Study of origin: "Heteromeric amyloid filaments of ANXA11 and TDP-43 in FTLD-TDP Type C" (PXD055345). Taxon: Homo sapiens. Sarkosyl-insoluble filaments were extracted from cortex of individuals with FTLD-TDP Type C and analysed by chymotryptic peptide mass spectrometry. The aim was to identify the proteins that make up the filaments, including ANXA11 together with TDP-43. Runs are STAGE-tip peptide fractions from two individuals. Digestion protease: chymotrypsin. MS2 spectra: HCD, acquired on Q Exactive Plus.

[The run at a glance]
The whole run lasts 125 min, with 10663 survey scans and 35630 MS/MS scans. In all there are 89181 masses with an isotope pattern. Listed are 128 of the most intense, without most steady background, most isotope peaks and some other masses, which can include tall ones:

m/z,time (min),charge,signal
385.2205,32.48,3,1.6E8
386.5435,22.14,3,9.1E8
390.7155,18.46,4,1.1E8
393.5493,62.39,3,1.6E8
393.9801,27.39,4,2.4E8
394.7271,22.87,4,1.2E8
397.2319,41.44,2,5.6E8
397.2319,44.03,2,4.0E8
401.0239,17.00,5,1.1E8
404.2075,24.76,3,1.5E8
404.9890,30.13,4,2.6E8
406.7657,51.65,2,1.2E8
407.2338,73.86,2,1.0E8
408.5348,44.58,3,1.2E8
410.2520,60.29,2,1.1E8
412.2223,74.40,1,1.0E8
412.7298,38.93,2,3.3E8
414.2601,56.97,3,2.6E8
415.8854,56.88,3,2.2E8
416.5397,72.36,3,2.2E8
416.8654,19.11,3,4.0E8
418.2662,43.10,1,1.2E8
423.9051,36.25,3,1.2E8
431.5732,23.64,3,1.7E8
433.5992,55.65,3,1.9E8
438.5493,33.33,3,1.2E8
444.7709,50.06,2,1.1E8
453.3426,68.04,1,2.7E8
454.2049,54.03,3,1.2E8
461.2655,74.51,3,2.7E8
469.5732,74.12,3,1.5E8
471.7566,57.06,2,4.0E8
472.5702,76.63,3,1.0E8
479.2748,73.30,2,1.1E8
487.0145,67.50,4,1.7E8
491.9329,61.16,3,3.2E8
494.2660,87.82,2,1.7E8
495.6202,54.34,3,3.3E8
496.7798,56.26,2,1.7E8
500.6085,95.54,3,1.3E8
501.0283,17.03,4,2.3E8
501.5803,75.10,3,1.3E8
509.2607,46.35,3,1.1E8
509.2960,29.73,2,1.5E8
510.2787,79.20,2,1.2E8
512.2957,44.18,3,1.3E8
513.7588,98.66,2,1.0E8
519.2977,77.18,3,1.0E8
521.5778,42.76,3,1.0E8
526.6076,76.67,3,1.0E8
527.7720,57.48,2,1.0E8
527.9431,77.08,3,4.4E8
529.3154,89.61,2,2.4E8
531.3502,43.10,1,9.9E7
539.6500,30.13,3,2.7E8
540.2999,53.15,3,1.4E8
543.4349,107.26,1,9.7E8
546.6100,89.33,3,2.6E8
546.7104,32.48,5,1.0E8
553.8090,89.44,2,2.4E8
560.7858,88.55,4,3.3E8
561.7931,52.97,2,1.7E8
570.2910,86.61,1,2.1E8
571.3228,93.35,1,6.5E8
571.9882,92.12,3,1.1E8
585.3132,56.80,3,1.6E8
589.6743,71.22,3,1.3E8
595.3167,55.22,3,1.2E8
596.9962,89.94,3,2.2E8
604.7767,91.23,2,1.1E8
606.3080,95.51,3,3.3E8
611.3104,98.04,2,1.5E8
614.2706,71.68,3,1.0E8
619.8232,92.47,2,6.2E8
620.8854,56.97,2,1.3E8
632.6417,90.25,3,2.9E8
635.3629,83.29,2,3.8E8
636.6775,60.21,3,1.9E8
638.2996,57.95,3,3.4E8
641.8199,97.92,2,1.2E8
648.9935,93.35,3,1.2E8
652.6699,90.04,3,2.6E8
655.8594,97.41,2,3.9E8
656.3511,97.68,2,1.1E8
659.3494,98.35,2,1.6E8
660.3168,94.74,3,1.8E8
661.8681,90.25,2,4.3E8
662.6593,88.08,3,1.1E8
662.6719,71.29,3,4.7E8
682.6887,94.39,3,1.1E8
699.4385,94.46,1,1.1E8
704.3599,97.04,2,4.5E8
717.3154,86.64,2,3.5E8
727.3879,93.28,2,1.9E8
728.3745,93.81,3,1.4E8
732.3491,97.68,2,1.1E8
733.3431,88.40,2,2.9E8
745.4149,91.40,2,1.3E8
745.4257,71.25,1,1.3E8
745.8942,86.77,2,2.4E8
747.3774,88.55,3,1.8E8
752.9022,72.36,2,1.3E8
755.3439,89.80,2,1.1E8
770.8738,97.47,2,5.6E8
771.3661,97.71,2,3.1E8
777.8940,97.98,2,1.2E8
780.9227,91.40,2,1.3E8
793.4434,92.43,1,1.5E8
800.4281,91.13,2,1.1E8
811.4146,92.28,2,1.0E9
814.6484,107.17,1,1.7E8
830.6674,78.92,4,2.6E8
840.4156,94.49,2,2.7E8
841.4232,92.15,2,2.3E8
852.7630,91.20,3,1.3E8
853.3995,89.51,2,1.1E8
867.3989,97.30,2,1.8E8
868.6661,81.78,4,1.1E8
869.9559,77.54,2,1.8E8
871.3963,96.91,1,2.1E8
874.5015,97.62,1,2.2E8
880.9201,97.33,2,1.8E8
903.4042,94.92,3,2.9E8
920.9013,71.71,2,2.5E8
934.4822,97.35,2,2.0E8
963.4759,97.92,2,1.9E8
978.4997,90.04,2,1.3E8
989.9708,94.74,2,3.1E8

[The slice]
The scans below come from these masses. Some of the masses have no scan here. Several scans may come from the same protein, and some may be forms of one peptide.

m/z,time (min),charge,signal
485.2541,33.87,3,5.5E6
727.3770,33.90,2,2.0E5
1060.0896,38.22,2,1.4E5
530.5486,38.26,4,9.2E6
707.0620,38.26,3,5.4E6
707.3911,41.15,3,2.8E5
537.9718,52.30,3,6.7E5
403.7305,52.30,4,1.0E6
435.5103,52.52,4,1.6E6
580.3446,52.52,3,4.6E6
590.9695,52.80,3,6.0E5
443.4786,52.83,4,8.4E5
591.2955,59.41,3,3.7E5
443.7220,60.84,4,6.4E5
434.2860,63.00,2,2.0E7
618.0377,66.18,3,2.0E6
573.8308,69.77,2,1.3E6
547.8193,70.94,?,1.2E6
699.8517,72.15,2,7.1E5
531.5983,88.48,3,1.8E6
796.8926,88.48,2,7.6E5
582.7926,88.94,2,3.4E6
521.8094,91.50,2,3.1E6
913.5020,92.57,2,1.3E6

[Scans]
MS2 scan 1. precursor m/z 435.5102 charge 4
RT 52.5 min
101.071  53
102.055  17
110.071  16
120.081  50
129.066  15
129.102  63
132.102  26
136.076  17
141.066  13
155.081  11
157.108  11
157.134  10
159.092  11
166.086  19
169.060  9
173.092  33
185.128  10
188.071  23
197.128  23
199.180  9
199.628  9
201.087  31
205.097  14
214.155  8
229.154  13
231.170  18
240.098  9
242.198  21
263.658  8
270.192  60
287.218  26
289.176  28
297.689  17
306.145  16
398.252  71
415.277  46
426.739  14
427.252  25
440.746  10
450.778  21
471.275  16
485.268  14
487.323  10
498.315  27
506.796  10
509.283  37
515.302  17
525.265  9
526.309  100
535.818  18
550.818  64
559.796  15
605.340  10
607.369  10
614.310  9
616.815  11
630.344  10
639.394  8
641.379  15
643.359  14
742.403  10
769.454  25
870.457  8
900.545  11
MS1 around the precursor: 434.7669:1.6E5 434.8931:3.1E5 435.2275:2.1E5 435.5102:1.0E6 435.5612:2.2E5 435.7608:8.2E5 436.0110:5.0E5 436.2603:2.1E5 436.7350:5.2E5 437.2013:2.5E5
Annotated peaks:
132.102 → y1
231.170 → y2
487.323 → y4
900.545 → y8
450.778 → y8^2+
515.302 → y9^2+
550.818 → y10^2+
270.192 → b2
398.252 → b3
199.628 → b3^2+
526.309 → b4
263.658 → b4^2+
639.394 → b5
509.283 → b4-NH3
242.198 → a2
498.315 → a4
101.071 → immonium Q
102.055 → immonium E
Top candidate: RIQQIAEGEKVKQVL (confidence 0.99)
Protein: Flotillin-2 (FLOT2, Q14254)

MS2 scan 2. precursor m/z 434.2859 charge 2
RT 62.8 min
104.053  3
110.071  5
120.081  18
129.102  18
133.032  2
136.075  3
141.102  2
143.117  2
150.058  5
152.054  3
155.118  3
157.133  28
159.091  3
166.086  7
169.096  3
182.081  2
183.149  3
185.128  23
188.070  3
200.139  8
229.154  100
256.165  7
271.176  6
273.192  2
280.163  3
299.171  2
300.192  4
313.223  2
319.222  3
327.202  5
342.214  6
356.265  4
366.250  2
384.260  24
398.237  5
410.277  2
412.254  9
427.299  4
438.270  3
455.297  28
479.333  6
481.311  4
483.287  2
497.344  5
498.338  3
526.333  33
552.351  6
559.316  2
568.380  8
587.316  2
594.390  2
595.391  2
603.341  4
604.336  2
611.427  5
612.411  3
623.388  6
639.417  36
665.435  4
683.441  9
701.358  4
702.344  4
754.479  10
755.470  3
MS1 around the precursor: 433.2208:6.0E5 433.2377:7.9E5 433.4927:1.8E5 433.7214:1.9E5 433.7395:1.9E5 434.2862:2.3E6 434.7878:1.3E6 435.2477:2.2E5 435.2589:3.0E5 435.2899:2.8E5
Annotated peaks:
229.154 → y2
300.192 → y3
612.411 → y6
683.441 → y7
754.479 → y8
185.128 → b2
256.165 → b3
384.260 → b4
497.344 → b5
568.380 → b6
639.417 → b7
366.250 → b4-H2O
479.333 → b5-H2O
157.133 → a2
356.265 → a4
611.427 → a7
141.102 → int. AP-CO
169.096 → int. AP
200.139 → int. AK
271.176 → int. AAK
313.223 → int. AKI
Top candidate: IAAKIAAPL (confidence 0.99)
Protein: Flotillin-2 (FLOT2, Q14254)

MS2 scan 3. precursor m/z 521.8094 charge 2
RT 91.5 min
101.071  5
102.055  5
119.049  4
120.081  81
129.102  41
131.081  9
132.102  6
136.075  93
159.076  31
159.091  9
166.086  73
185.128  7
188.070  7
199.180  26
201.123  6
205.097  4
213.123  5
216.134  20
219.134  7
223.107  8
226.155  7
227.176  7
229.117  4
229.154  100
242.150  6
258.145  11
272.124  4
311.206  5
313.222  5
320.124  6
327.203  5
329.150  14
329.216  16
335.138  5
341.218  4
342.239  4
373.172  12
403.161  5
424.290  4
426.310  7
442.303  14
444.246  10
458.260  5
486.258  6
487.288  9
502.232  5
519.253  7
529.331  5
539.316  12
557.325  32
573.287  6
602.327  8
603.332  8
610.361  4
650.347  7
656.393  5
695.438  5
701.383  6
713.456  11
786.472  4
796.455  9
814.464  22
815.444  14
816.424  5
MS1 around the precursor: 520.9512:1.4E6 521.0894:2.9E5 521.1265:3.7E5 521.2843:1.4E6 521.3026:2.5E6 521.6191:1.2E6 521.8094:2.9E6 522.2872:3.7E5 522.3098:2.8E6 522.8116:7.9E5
Annotated peaks:
132.102 → y1
229.154 → y2
342.239 → y3
159.076 → b2
258.145 → b3
373.172 → b4
486.258 → b5
573.287 → b6
701.383 → b7
814.464 → b8
796.455 → b8-H2O
131.081 → a2
458.260 → a5
786.472 → a8
272.124 → int. GVD
311.206 → int. LSK-H2O
329.216 → int. LSK
442.303 → int. LSKI
444.246 → int. DLSK
Top candidate: TGVDLSKIPL (confidence 0.99)
Protein: Flotillin-2 (FLOT2, Q14254)

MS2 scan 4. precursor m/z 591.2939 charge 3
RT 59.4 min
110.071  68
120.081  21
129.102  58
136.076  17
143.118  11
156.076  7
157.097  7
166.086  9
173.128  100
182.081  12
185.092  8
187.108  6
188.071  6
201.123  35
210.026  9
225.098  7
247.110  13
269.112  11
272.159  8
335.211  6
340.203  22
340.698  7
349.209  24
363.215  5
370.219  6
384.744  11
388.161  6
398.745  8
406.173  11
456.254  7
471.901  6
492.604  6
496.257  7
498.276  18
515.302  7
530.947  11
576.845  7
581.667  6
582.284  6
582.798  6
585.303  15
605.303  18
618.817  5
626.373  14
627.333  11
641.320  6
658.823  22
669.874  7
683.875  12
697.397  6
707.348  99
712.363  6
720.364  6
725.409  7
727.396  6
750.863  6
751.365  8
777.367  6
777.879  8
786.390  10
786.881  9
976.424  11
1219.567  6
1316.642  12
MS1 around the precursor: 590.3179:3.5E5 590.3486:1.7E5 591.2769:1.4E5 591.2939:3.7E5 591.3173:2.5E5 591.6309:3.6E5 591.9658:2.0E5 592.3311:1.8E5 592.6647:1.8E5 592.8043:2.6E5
Annotated peaks:
725.409 → y5
363.215 → y5^2+
1219.567 → y9
1316.642 → y10
658.823 → y10^2+
707.348 → y11^2+
750.863 → y12^2+
786.390 → y13^2+
201.123 → b2
272.159 → b3
456.254 → b5
777.367 → y13-H2O^2+
777.879 → y13-NH3^2+
173.128 → a2
585.303 → precursor-H2O^3+
157.097 → int. SP-CO
185.092 → int. SP
110.071 → immonium H
136.076 → immonium Y
751.365 → y12^2+ 13C
Top candidate: SIASPPSYEN(deam)VRHKW (confidence 0.85); else another sequence or form (confidence 0.15)
Protein: Rho-related GTP-binding protein RhoG (RHOG, P84095)

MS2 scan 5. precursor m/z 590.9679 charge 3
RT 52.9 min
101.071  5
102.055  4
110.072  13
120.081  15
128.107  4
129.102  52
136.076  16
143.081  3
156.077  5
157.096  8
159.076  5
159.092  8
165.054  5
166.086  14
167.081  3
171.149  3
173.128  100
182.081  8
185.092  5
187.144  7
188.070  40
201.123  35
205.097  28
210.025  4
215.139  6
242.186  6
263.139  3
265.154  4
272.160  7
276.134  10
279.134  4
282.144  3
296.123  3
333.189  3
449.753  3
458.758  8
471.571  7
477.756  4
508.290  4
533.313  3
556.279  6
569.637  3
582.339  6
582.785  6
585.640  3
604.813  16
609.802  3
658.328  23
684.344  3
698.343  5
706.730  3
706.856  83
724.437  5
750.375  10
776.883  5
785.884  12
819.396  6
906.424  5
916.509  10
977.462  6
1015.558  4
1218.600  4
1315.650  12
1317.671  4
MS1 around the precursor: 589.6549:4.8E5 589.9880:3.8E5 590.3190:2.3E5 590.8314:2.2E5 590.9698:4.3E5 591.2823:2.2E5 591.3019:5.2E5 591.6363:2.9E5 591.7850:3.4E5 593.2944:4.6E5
Compared with scan 4, this peptide measures about 0.98 Da lighter. Shared peaks include scan 4's b2 and b3. Shifted by that mass, divided by the ion's charge: that scan's y9 to 1218.600, y10 to 1315.650, y10^2+ to 658.328, y11^2+ to 706.856, y12^2+ to 750.375.
Annotated peaks:
205.097 → y1
333.189 → y2
1218.600 → y9
609.802 → y9^2+
1315.650 → y10
658.328 → y10^2+
706.856 → y11^2+
750.375 → y12^2+
785.884 → y13^2+
201.123 → b2
272.160 → b3
698.343 → y11-NH3^2+
776.883 → y13-H2O^2+
173.128 → a2
157.096 → int. SP-CO
159.076 → int. AS
167.081 → int. SP-H2O
185.092 → int. SP
282.144 → int. SPP
102.055 → immonium E
110.072 → immonium H
136.076 → immonium Y
159.092 → immonium W
Top candidate: SIASPPSYENVRHKW (confidence 0.99)
Protein: Rho-related GTP-binding protein RhoG (RHOG, P84095)

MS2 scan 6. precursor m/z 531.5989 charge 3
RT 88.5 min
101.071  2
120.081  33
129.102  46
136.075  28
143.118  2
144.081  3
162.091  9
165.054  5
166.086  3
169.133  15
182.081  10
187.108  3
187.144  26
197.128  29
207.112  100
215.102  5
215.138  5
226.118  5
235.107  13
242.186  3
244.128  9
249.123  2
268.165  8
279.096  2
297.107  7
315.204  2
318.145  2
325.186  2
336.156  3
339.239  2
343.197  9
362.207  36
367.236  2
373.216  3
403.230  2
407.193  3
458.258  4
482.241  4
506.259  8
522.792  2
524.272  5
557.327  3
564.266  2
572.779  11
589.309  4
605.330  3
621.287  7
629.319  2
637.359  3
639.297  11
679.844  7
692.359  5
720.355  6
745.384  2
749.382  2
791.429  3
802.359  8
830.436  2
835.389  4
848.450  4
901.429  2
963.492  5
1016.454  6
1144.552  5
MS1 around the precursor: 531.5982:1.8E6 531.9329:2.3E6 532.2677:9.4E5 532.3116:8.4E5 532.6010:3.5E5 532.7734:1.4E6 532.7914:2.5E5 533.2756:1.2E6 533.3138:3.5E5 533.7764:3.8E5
Annotated peaks:
182.081 → y1
297.107 → y2
524.272 → y4
639.297 → y5
802.359 → y6
901.429 → y7
1016.454 → y8
1144.552 → y9
572.779 → y9^2+
629.319 → y10^2+
679.844 → y11^2+
235.107 → b2
336.156 → b3
692.359 → b6
791.429 → b7
279.096 → y2-H2O
506.259 → y4-H2O
621.287 → y5-H2O
564.266 → y9-NH3^2+
318.145 → b3-H2O
207.112 → a2
187.108 → int. DV-CO
187.144 → int. TI-CO
197.128 → int. TI-H2O
215.102 → int. DV
215.138 → int. TI
242.186 → int. IK
244.128 → int. KD
249.123 → int. FT
343.197 → int. KDV
362.207 → int. FTI
407.193 → int. YDK
458.258 → int. TIKD
120.081 → immonium F
136.075 → immonium Y
Top candidate: SFTIKDVYDKVDY (confidence 0.99)
Protein: Flotillin-2 (FLOT2, Q14254)

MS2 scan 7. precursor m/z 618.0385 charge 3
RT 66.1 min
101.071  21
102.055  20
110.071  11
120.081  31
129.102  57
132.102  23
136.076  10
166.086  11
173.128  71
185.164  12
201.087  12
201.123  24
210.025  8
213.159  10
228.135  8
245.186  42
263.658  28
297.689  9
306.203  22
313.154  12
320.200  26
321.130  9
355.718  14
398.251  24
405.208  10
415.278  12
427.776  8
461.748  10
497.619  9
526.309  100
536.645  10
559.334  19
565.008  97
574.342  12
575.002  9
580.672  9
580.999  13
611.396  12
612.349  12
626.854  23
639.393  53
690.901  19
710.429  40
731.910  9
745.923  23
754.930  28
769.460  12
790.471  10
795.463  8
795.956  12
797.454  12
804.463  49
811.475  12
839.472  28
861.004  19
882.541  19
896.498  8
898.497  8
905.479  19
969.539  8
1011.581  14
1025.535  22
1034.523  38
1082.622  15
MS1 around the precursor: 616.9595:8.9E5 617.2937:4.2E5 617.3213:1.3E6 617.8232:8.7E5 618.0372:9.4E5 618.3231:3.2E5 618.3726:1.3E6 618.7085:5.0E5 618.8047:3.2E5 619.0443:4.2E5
Compared with scan 1, the neutral mass is about 113.08 Da heavier. Recurring here: that scan's b3, b4, b4^2+, b5 and y1.
Annotated peaks:
132.102 → y1
245.186 → y2
398.251 → b3
526.309 → b4
263.658 → b4^2+
639.393 → b5
320.200 → b5^2+
710.429 → b6
355.718 → b6^2+
839.472 → b7
896.498 → b8
1025.535 → b9
626.854 → b11^2+
690.901 → b12^2+
754.930 → b13^2+
804.463 → b14^2+
861.004 → b15^2+
745.923 → b13-H2O^2+
795.463 → b14-H2O^2+
795.956 → b14-NH3^2+
611.396 → a5
811.475 → a7
185.164 → int. VL-CO
201.087 → int. AE
213.159 → int. VL
228.135 → int. QV
101.071 → immonium Q
102.055 → immonium E
Top candidate: RIQQIAEGEKVKQVLL (confidence 0.99)
Protein: Flotillin-2 (FLOT2, Q14254)

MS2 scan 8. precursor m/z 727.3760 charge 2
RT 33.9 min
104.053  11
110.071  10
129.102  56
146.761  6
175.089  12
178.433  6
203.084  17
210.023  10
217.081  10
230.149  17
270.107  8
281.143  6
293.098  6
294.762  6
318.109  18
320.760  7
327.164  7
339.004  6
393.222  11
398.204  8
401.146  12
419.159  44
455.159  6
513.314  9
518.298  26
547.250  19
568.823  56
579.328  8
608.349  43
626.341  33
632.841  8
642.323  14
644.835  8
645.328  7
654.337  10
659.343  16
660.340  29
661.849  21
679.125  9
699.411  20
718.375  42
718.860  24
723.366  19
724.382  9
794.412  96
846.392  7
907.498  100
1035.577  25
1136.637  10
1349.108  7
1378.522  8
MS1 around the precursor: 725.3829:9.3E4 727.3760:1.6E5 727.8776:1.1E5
Annotated peaks:
393.222 → y3
608.349 → y5
723.366 → y6
794.412 → y7
907.498 → y8
1035.577 → y9
518.298 → y9^2+
1136.637 → y10
568.823 → y10^2+
626.341 → y11^2+
661.849 → y12^2+
203.084 → b2
318.109 → b3
419.159 → b4
547.250 → b5
660.340 → b6
846.392 → b8
644.835 → b12^2+
401.146 → b4-H2O
642.323 → b6-H2O
175.089 → a2
718.375 → precursor-H2O^2+
718.860 → precursor-NH3^2+
217.081 → int. DT
230.149 → int. TK
104.053 → immonium M
Top candidate: MADTKIADSKRAF (confidence 0.99)
Protein: Flotillin-2 (FLOT2, Q14254)

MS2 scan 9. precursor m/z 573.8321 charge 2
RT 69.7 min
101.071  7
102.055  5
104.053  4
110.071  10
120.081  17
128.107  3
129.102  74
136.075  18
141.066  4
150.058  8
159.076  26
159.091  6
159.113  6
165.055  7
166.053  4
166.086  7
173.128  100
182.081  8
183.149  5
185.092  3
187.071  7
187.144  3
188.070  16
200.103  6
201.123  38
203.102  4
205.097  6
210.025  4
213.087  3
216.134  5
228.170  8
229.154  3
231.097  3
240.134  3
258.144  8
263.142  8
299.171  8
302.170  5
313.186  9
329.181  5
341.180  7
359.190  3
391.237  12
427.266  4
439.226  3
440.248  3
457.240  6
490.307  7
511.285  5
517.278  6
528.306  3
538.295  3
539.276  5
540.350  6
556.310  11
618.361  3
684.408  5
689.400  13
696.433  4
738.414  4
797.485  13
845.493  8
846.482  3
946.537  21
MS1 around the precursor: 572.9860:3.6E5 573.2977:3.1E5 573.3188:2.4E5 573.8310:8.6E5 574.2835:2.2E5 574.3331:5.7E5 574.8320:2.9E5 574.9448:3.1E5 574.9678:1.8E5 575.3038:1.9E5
Annotated peaks:
150.058 → y1
263.142 → y2
391.237 → y3
490.307 → y4
618.361 → y5
689.400 → y6
845.493 → y8
946.537 → y9
201.123 → b2
302.170 → b3
359.190 → b4
341.180 → b4-H2O
440.248 → b5-H2O
511.285 → b6-H2O
738.414 → b8-H2O
173.128 → a2
240.134 → int. VTG-H2O
258.144 → int. VTG
299.171 → int. VAQ
329.181 → int. TGVA
427.266 → int. AQVK
101.071 → immonium Q
104.053 → immonium M
Top candidate: TVTGVAQVKIM (confidence 0.99)
Protein: Flotillin-2 (FLOT2, Q14254)

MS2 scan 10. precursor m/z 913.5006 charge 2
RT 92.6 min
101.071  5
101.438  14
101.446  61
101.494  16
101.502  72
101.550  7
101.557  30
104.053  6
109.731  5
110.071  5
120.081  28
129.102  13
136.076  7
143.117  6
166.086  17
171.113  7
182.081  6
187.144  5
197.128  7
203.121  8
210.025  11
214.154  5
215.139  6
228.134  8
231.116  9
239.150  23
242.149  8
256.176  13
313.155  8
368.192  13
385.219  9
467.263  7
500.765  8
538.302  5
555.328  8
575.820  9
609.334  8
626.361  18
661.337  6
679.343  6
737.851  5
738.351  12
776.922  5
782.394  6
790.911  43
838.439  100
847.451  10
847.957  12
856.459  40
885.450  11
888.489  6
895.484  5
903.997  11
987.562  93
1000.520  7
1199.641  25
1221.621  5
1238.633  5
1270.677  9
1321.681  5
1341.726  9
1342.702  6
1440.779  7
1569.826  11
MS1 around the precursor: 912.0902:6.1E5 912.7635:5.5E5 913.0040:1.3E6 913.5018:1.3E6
Annotated peaks:
888.489 → y8
987.562 → y9
1199.641 → y11
1270.677 → y12
1341.726 → y13
1440.779 → y14
1569.826 → y15
256.176 → b2
385.219 → b3
555.328 → b5
626.361 → b6
838.439 → b8
575.820 → b11^2+
790.911 → b15^2+
847.451 → b16^2+
239.150 → b2-NH3
368.192 → b3-NH3
467.263 → b4-NH3
538.302 → b5-NH3
609.334 → b6-NH3
661.337 → b13-NH3^2+
782.394 → b15-NH3^2+
903.997 → precursor-H2O^2+
143.117 → int. VA-CO
171.113 → int. VA
242.149 → int. VAA
104.053 → immonium M
847.957 → b16^2+ 13C
Top candidate: VREVAAPDVGRMGIEIL via the M+1 peak (confidence 0.99)
Protein: Flotillin-2 (FLOT2, Q14254)

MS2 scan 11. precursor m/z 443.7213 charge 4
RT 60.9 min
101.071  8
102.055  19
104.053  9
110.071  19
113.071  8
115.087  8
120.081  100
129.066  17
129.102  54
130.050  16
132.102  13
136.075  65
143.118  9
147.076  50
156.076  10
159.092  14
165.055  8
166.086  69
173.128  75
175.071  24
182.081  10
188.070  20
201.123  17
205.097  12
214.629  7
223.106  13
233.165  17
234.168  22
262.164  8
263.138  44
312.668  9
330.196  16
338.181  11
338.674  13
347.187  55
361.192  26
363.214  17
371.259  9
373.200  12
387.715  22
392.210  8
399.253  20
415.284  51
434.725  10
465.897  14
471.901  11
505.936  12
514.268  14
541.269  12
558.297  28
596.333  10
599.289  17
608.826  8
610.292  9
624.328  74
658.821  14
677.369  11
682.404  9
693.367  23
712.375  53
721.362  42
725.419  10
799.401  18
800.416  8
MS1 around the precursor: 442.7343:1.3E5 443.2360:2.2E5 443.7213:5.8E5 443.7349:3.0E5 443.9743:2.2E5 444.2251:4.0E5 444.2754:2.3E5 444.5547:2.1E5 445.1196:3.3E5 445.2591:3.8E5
Same neutral mass as scan 4, in a different charge state. The peaks in common include that scan's b2, y5, y5^2+ and y10^2+.
Annotated peaks:
205.097 → y1
725.419 → y5
363.214 → y5^2+
610.292 → y9^2+
658.821 → y10^2+
471.901 → y11^3+
201.123 → b2
173.128 → a2
102.055 → immonium E
110.071 → immonium H
136.075 → immonium Y
159.092 → immonium W
Top candidate: SIASPPSYEN(deam)VRHKW (confidence 0.85); else another sequence or form (confidence 0.15)
Protein: Rho-related GTP-binding protein RhoG (RHOG, P84095)

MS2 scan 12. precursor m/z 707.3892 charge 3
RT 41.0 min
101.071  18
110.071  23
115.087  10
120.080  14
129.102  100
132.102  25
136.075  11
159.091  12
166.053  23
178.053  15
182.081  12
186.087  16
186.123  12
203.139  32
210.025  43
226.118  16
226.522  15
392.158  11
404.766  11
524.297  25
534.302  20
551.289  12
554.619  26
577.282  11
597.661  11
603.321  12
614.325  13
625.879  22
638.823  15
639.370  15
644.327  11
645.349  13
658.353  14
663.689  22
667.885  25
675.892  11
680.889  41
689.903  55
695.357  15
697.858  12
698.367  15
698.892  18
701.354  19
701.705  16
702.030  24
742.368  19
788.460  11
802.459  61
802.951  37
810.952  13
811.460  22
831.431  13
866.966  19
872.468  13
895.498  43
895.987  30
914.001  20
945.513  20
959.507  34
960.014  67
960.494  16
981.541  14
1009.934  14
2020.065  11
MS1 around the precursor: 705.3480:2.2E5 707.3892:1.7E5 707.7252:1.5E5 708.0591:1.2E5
Annotated peaks:
132.102 → y1
203.139 → y2
742.368 → y7
603.321 → y17^3+
534.302 → b9^2+
639.370 → b11^2+
689.903 → b12^2+
802.951 → b14^2+
866.966 → b15^2+
895.498 → b16^2+
959.507 → b17^2+
680.889 → b12-H2O^2+
701.705 → precursor-NH3^3+
101.071 → immonium Q
960.014 → b17^2+ 13C
Top candidate: RRLKEQGQAPITPQ(deam)QGQAL (confidence 0.50); else RRLKEQGQAPITPQQ(deam)GQAL (confidence 0.35); else another sequence or form (confidence 0.15)
Protein: Rho-related GTP-binding protein RhoG (RHOG, P84095)

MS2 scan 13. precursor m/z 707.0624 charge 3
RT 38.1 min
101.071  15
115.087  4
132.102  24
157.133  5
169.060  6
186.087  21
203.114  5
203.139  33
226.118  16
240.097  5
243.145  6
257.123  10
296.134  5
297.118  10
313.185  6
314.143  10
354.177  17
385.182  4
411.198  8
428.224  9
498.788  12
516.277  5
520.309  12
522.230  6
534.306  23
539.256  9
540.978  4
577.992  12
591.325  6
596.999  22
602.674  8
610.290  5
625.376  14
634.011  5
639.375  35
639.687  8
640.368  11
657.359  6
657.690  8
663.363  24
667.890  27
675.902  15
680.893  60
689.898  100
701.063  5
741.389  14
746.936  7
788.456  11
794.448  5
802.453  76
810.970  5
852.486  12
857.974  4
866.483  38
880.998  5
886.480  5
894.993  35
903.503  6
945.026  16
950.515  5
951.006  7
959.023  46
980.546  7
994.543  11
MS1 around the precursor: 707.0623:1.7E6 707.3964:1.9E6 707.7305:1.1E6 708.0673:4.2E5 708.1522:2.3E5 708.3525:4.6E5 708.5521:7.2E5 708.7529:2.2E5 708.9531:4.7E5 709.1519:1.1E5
Annotated peaks:
132.102 → y1
203.139 → y2
516.277 → y5
741.389 → y7
498.788 → b8^2+
534.306 → b9^2+
639.375 → b11^2+
689.898 → b12^2+
802.453 → b14^2+
866.483 → b15^2+
894.993 → b16^2+
959.023 → b17^2+
994.543 → b18^2+
313.185 → y3-H2O
680.893 → b12-H2O^2+
857.974 → b15-NH3^2+
886.480 → b16-NH3^2+
950.515 → b17-NH3^2+
701.063 → precursor-H2O^3+
186.087 → int. QG
226.118 → int. PQ
257.123 → int. QQ
314.143 → int. QGQ
354.177 → int. PQQ
385.182 → int. QGQA
411.198 → int. PQQG
539.256 → int. PQQGQ
610.290 → int. PQQGQA
101.071 → immonium Q
Top candidate: RRLKEQGQAPITPQQGQAL (confidence 0.99)
Protein: Rho-related GTP-binding protein RhoG (RHOG, P84095)

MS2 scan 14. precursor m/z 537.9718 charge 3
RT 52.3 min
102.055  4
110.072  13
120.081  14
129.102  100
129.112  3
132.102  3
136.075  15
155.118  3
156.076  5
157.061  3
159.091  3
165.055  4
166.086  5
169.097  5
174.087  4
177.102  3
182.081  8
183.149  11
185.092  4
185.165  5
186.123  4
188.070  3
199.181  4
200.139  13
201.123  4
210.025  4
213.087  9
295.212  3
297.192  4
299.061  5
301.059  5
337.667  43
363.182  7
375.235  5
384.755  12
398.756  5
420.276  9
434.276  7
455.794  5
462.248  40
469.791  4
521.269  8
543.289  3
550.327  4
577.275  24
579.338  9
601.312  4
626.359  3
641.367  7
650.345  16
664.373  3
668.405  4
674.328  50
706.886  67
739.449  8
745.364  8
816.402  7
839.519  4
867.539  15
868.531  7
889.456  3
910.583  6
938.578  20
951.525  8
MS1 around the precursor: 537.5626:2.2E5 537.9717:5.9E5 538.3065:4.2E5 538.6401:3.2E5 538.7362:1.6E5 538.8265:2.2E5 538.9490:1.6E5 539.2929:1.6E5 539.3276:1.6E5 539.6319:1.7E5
Annotated peaks:
363.182 → y3
462.248 → y4
577.275 → y5
674.328 → y6
337.667 → y6^2+
745.364 → y7
816.402 → y8
650.345 → y12^2+
706.886 → y13^2+
200.139 → b2
398.756 → b7^2+
867.539 → b8
434.276 → b8^2+
938.578 → b9
469.791 → b9^2+
295.212 → b3-H2O
910.583 → a9
169.097 → int. AP
185.092 → int. PD-CO
213.087 → int. PD
102.055 → immonium E
129.112 → immonium R
Top candidate: AKLVREVAAPDVGRM (confidence 0.99)
Protein: Flotillin-2 (FLOT2, Q14254)

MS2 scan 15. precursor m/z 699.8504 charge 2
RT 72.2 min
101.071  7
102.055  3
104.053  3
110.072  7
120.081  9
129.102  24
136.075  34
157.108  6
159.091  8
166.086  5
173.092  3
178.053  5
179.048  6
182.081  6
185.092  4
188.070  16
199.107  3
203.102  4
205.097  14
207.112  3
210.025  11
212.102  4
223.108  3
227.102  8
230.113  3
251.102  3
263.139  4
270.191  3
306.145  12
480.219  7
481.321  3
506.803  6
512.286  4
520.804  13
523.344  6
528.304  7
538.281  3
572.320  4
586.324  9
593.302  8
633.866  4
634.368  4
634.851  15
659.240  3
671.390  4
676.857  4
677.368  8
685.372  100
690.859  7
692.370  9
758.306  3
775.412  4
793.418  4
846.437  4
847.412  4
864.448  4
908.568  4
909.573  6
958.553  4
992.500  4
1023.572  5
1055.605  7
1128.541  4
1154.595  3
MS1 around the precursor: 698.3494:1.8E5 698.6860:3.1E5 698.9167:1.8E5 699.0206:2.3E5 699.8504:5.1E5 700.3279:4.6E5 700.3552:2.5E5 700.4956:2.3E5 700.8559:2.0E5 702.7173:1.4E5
Annotated peaks:
205.097 → y1
306.145 → y2
480.219 → b4
593.302 → b5
692.370 → b6
793.418 → b7
864.448 → b8
775.412 → b7-H2O
846.437 → b8-H2O
538.281 → b10-H2O^2+
101.071 → immonium Q
110.072 → immonium H
159.091 → immonium W
Top candidate: LDHNIVTAQTTW (confidence 0.99)
Protein: Claudin-5 (CLDN5, O00501)

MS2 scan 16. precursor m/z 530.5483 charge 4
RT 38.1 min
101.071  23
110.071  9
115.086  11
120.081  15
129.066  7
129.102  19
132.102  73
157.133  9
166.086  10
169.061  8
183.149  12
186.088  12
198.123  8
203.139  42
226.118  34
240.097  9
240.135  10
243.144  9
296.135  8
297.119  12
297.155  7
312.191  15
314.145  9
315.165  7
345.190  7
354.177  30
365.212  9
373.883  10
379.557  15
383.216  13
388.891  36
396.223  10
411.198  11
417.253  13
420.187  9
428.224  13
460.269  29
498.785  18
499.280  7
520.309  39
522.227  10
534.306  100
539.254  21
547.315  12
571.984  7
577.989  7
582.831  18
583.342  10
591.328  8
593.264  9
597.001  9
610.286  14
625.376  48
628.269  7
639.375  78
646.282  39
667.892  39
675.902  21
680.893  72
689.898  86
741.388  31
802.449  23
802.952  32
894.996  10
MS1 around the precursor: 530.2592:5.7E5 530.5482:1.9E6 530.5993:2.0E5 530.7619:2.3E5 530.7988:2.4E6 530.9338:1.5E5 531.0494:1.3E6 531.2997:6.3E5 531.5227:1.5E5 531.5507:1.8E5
The same neutral mass as scan 13, in a different charge state and at about the same time. Recurring here: scan 13's b9^2+, b11^2+, b12^2+, b14^2+, b16^2+, y1, y2 and y7.
Annotated peaks:
132.102 → y1
203.139 → y2
741.388 → y7
498.785 → b8^2+
534.306 → b9^2+
582.831 → b10^2+
388.891 → b10^3+
639.375 → b11^2+
689.898 → b12^2+
460.269 → b12^3+
802.449 → b14^2+
577.989 → b15^3+
894.996 → b16^2+
597.001 → b16^3+
680.893 → b12-H2O^2+
186.088 → int. QG
198.123 → int. PQ-CO
226.118 → int. PQ
297.155 → int. QAP
312.191 → int. PIT
314.145 → int. QGQ
354.177 → int. PQQ
411.198 → int. PQQG
539.254 → int. PQQGQ
101.071 → immonium Q
802.952 → b14^2+ 13C
Top candidate: RRLKEQGQAPITPQQGQAL (confidence 0.99)
Protein: Rho-related GTP-binding protein RhoG (RHOG, P84095)

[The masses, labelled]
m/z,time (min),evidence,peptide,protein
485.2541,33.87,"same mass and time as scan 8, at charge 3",MADTKIADSKRAF,FLOT2
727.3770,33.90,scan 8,MADTKIADSKRAF,FLOT2
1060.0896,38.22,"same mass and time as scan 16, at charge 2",RRLKEQGQAPITPQQGQAL,RHOG
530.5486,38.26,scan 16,RRLKEQGQAPITPQQGQAL,RHOG
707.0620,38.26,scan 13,RRLKEQGQAPITPQQGQAL,RHOG
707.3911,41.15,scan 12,RRLKEQGQAPITPQ(deam)QGQAL (site uncertain),RHOG
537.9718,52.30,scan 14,AKLVREVAAPDVGRM,FLOT2
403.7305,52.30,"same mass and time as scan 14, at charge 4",AKLVREVAAPDVGRM,FLOT2
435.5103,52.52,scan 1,RIQQIAEGEKVKQVL,FLOT2
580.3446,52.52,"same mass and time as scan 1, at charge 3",RIQQIAEGEKVKQVL,FLOT2
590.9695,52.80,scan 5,SIASPPSYENVRHKW,RHOG
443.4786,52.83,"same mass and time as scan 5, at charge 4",SIASPPSYENVRHKW,RHOG
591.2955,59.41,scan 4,SIASPPSYEN(deam)VRHKW,RHOG
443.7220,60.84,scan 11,SIASPPSYEN(deam)VRHKW,RHOG
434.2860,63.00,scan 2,IAAKIAAPL,FLOT2
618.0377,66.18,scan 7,RIQQIAEGEKVKQVLL,FLOT2
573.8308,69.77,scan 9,TVTGVAQVKIM,FLOT2
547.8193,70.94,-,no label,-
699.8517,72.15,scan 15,LDHNIVTAQTTW,CLDN5
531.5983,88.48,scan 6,SFTIKDVYDKVDY,FLOT2
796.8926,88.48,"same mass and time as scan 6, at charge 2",SFTIKDVYDKVDY,FLOT2
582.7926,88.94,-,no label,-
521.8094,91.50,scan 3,TGVDLSKIPL,FLOT2
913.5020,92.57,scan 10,VREVAAPDVGRMGIEIL via the M+1 peak,FLOT2

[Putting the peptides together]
- Scans 1, 2, 3, 6, 7, 8, 9, 10 and 14: 9 peptides of Flotillin-2 (FLOT2, Q14254). These scans cover residues 68-78, 131-163, 207-219, 296-311, 367-375 and 410-419 of its 428 residues.
- Scans 4, 5, 11, 12, 13 and 16: 2 peptides of Rho-related GTP-binding protein RhoG (RHOG, P84095). These scans cover residues 83-97 and 127-145 of its 191 residues.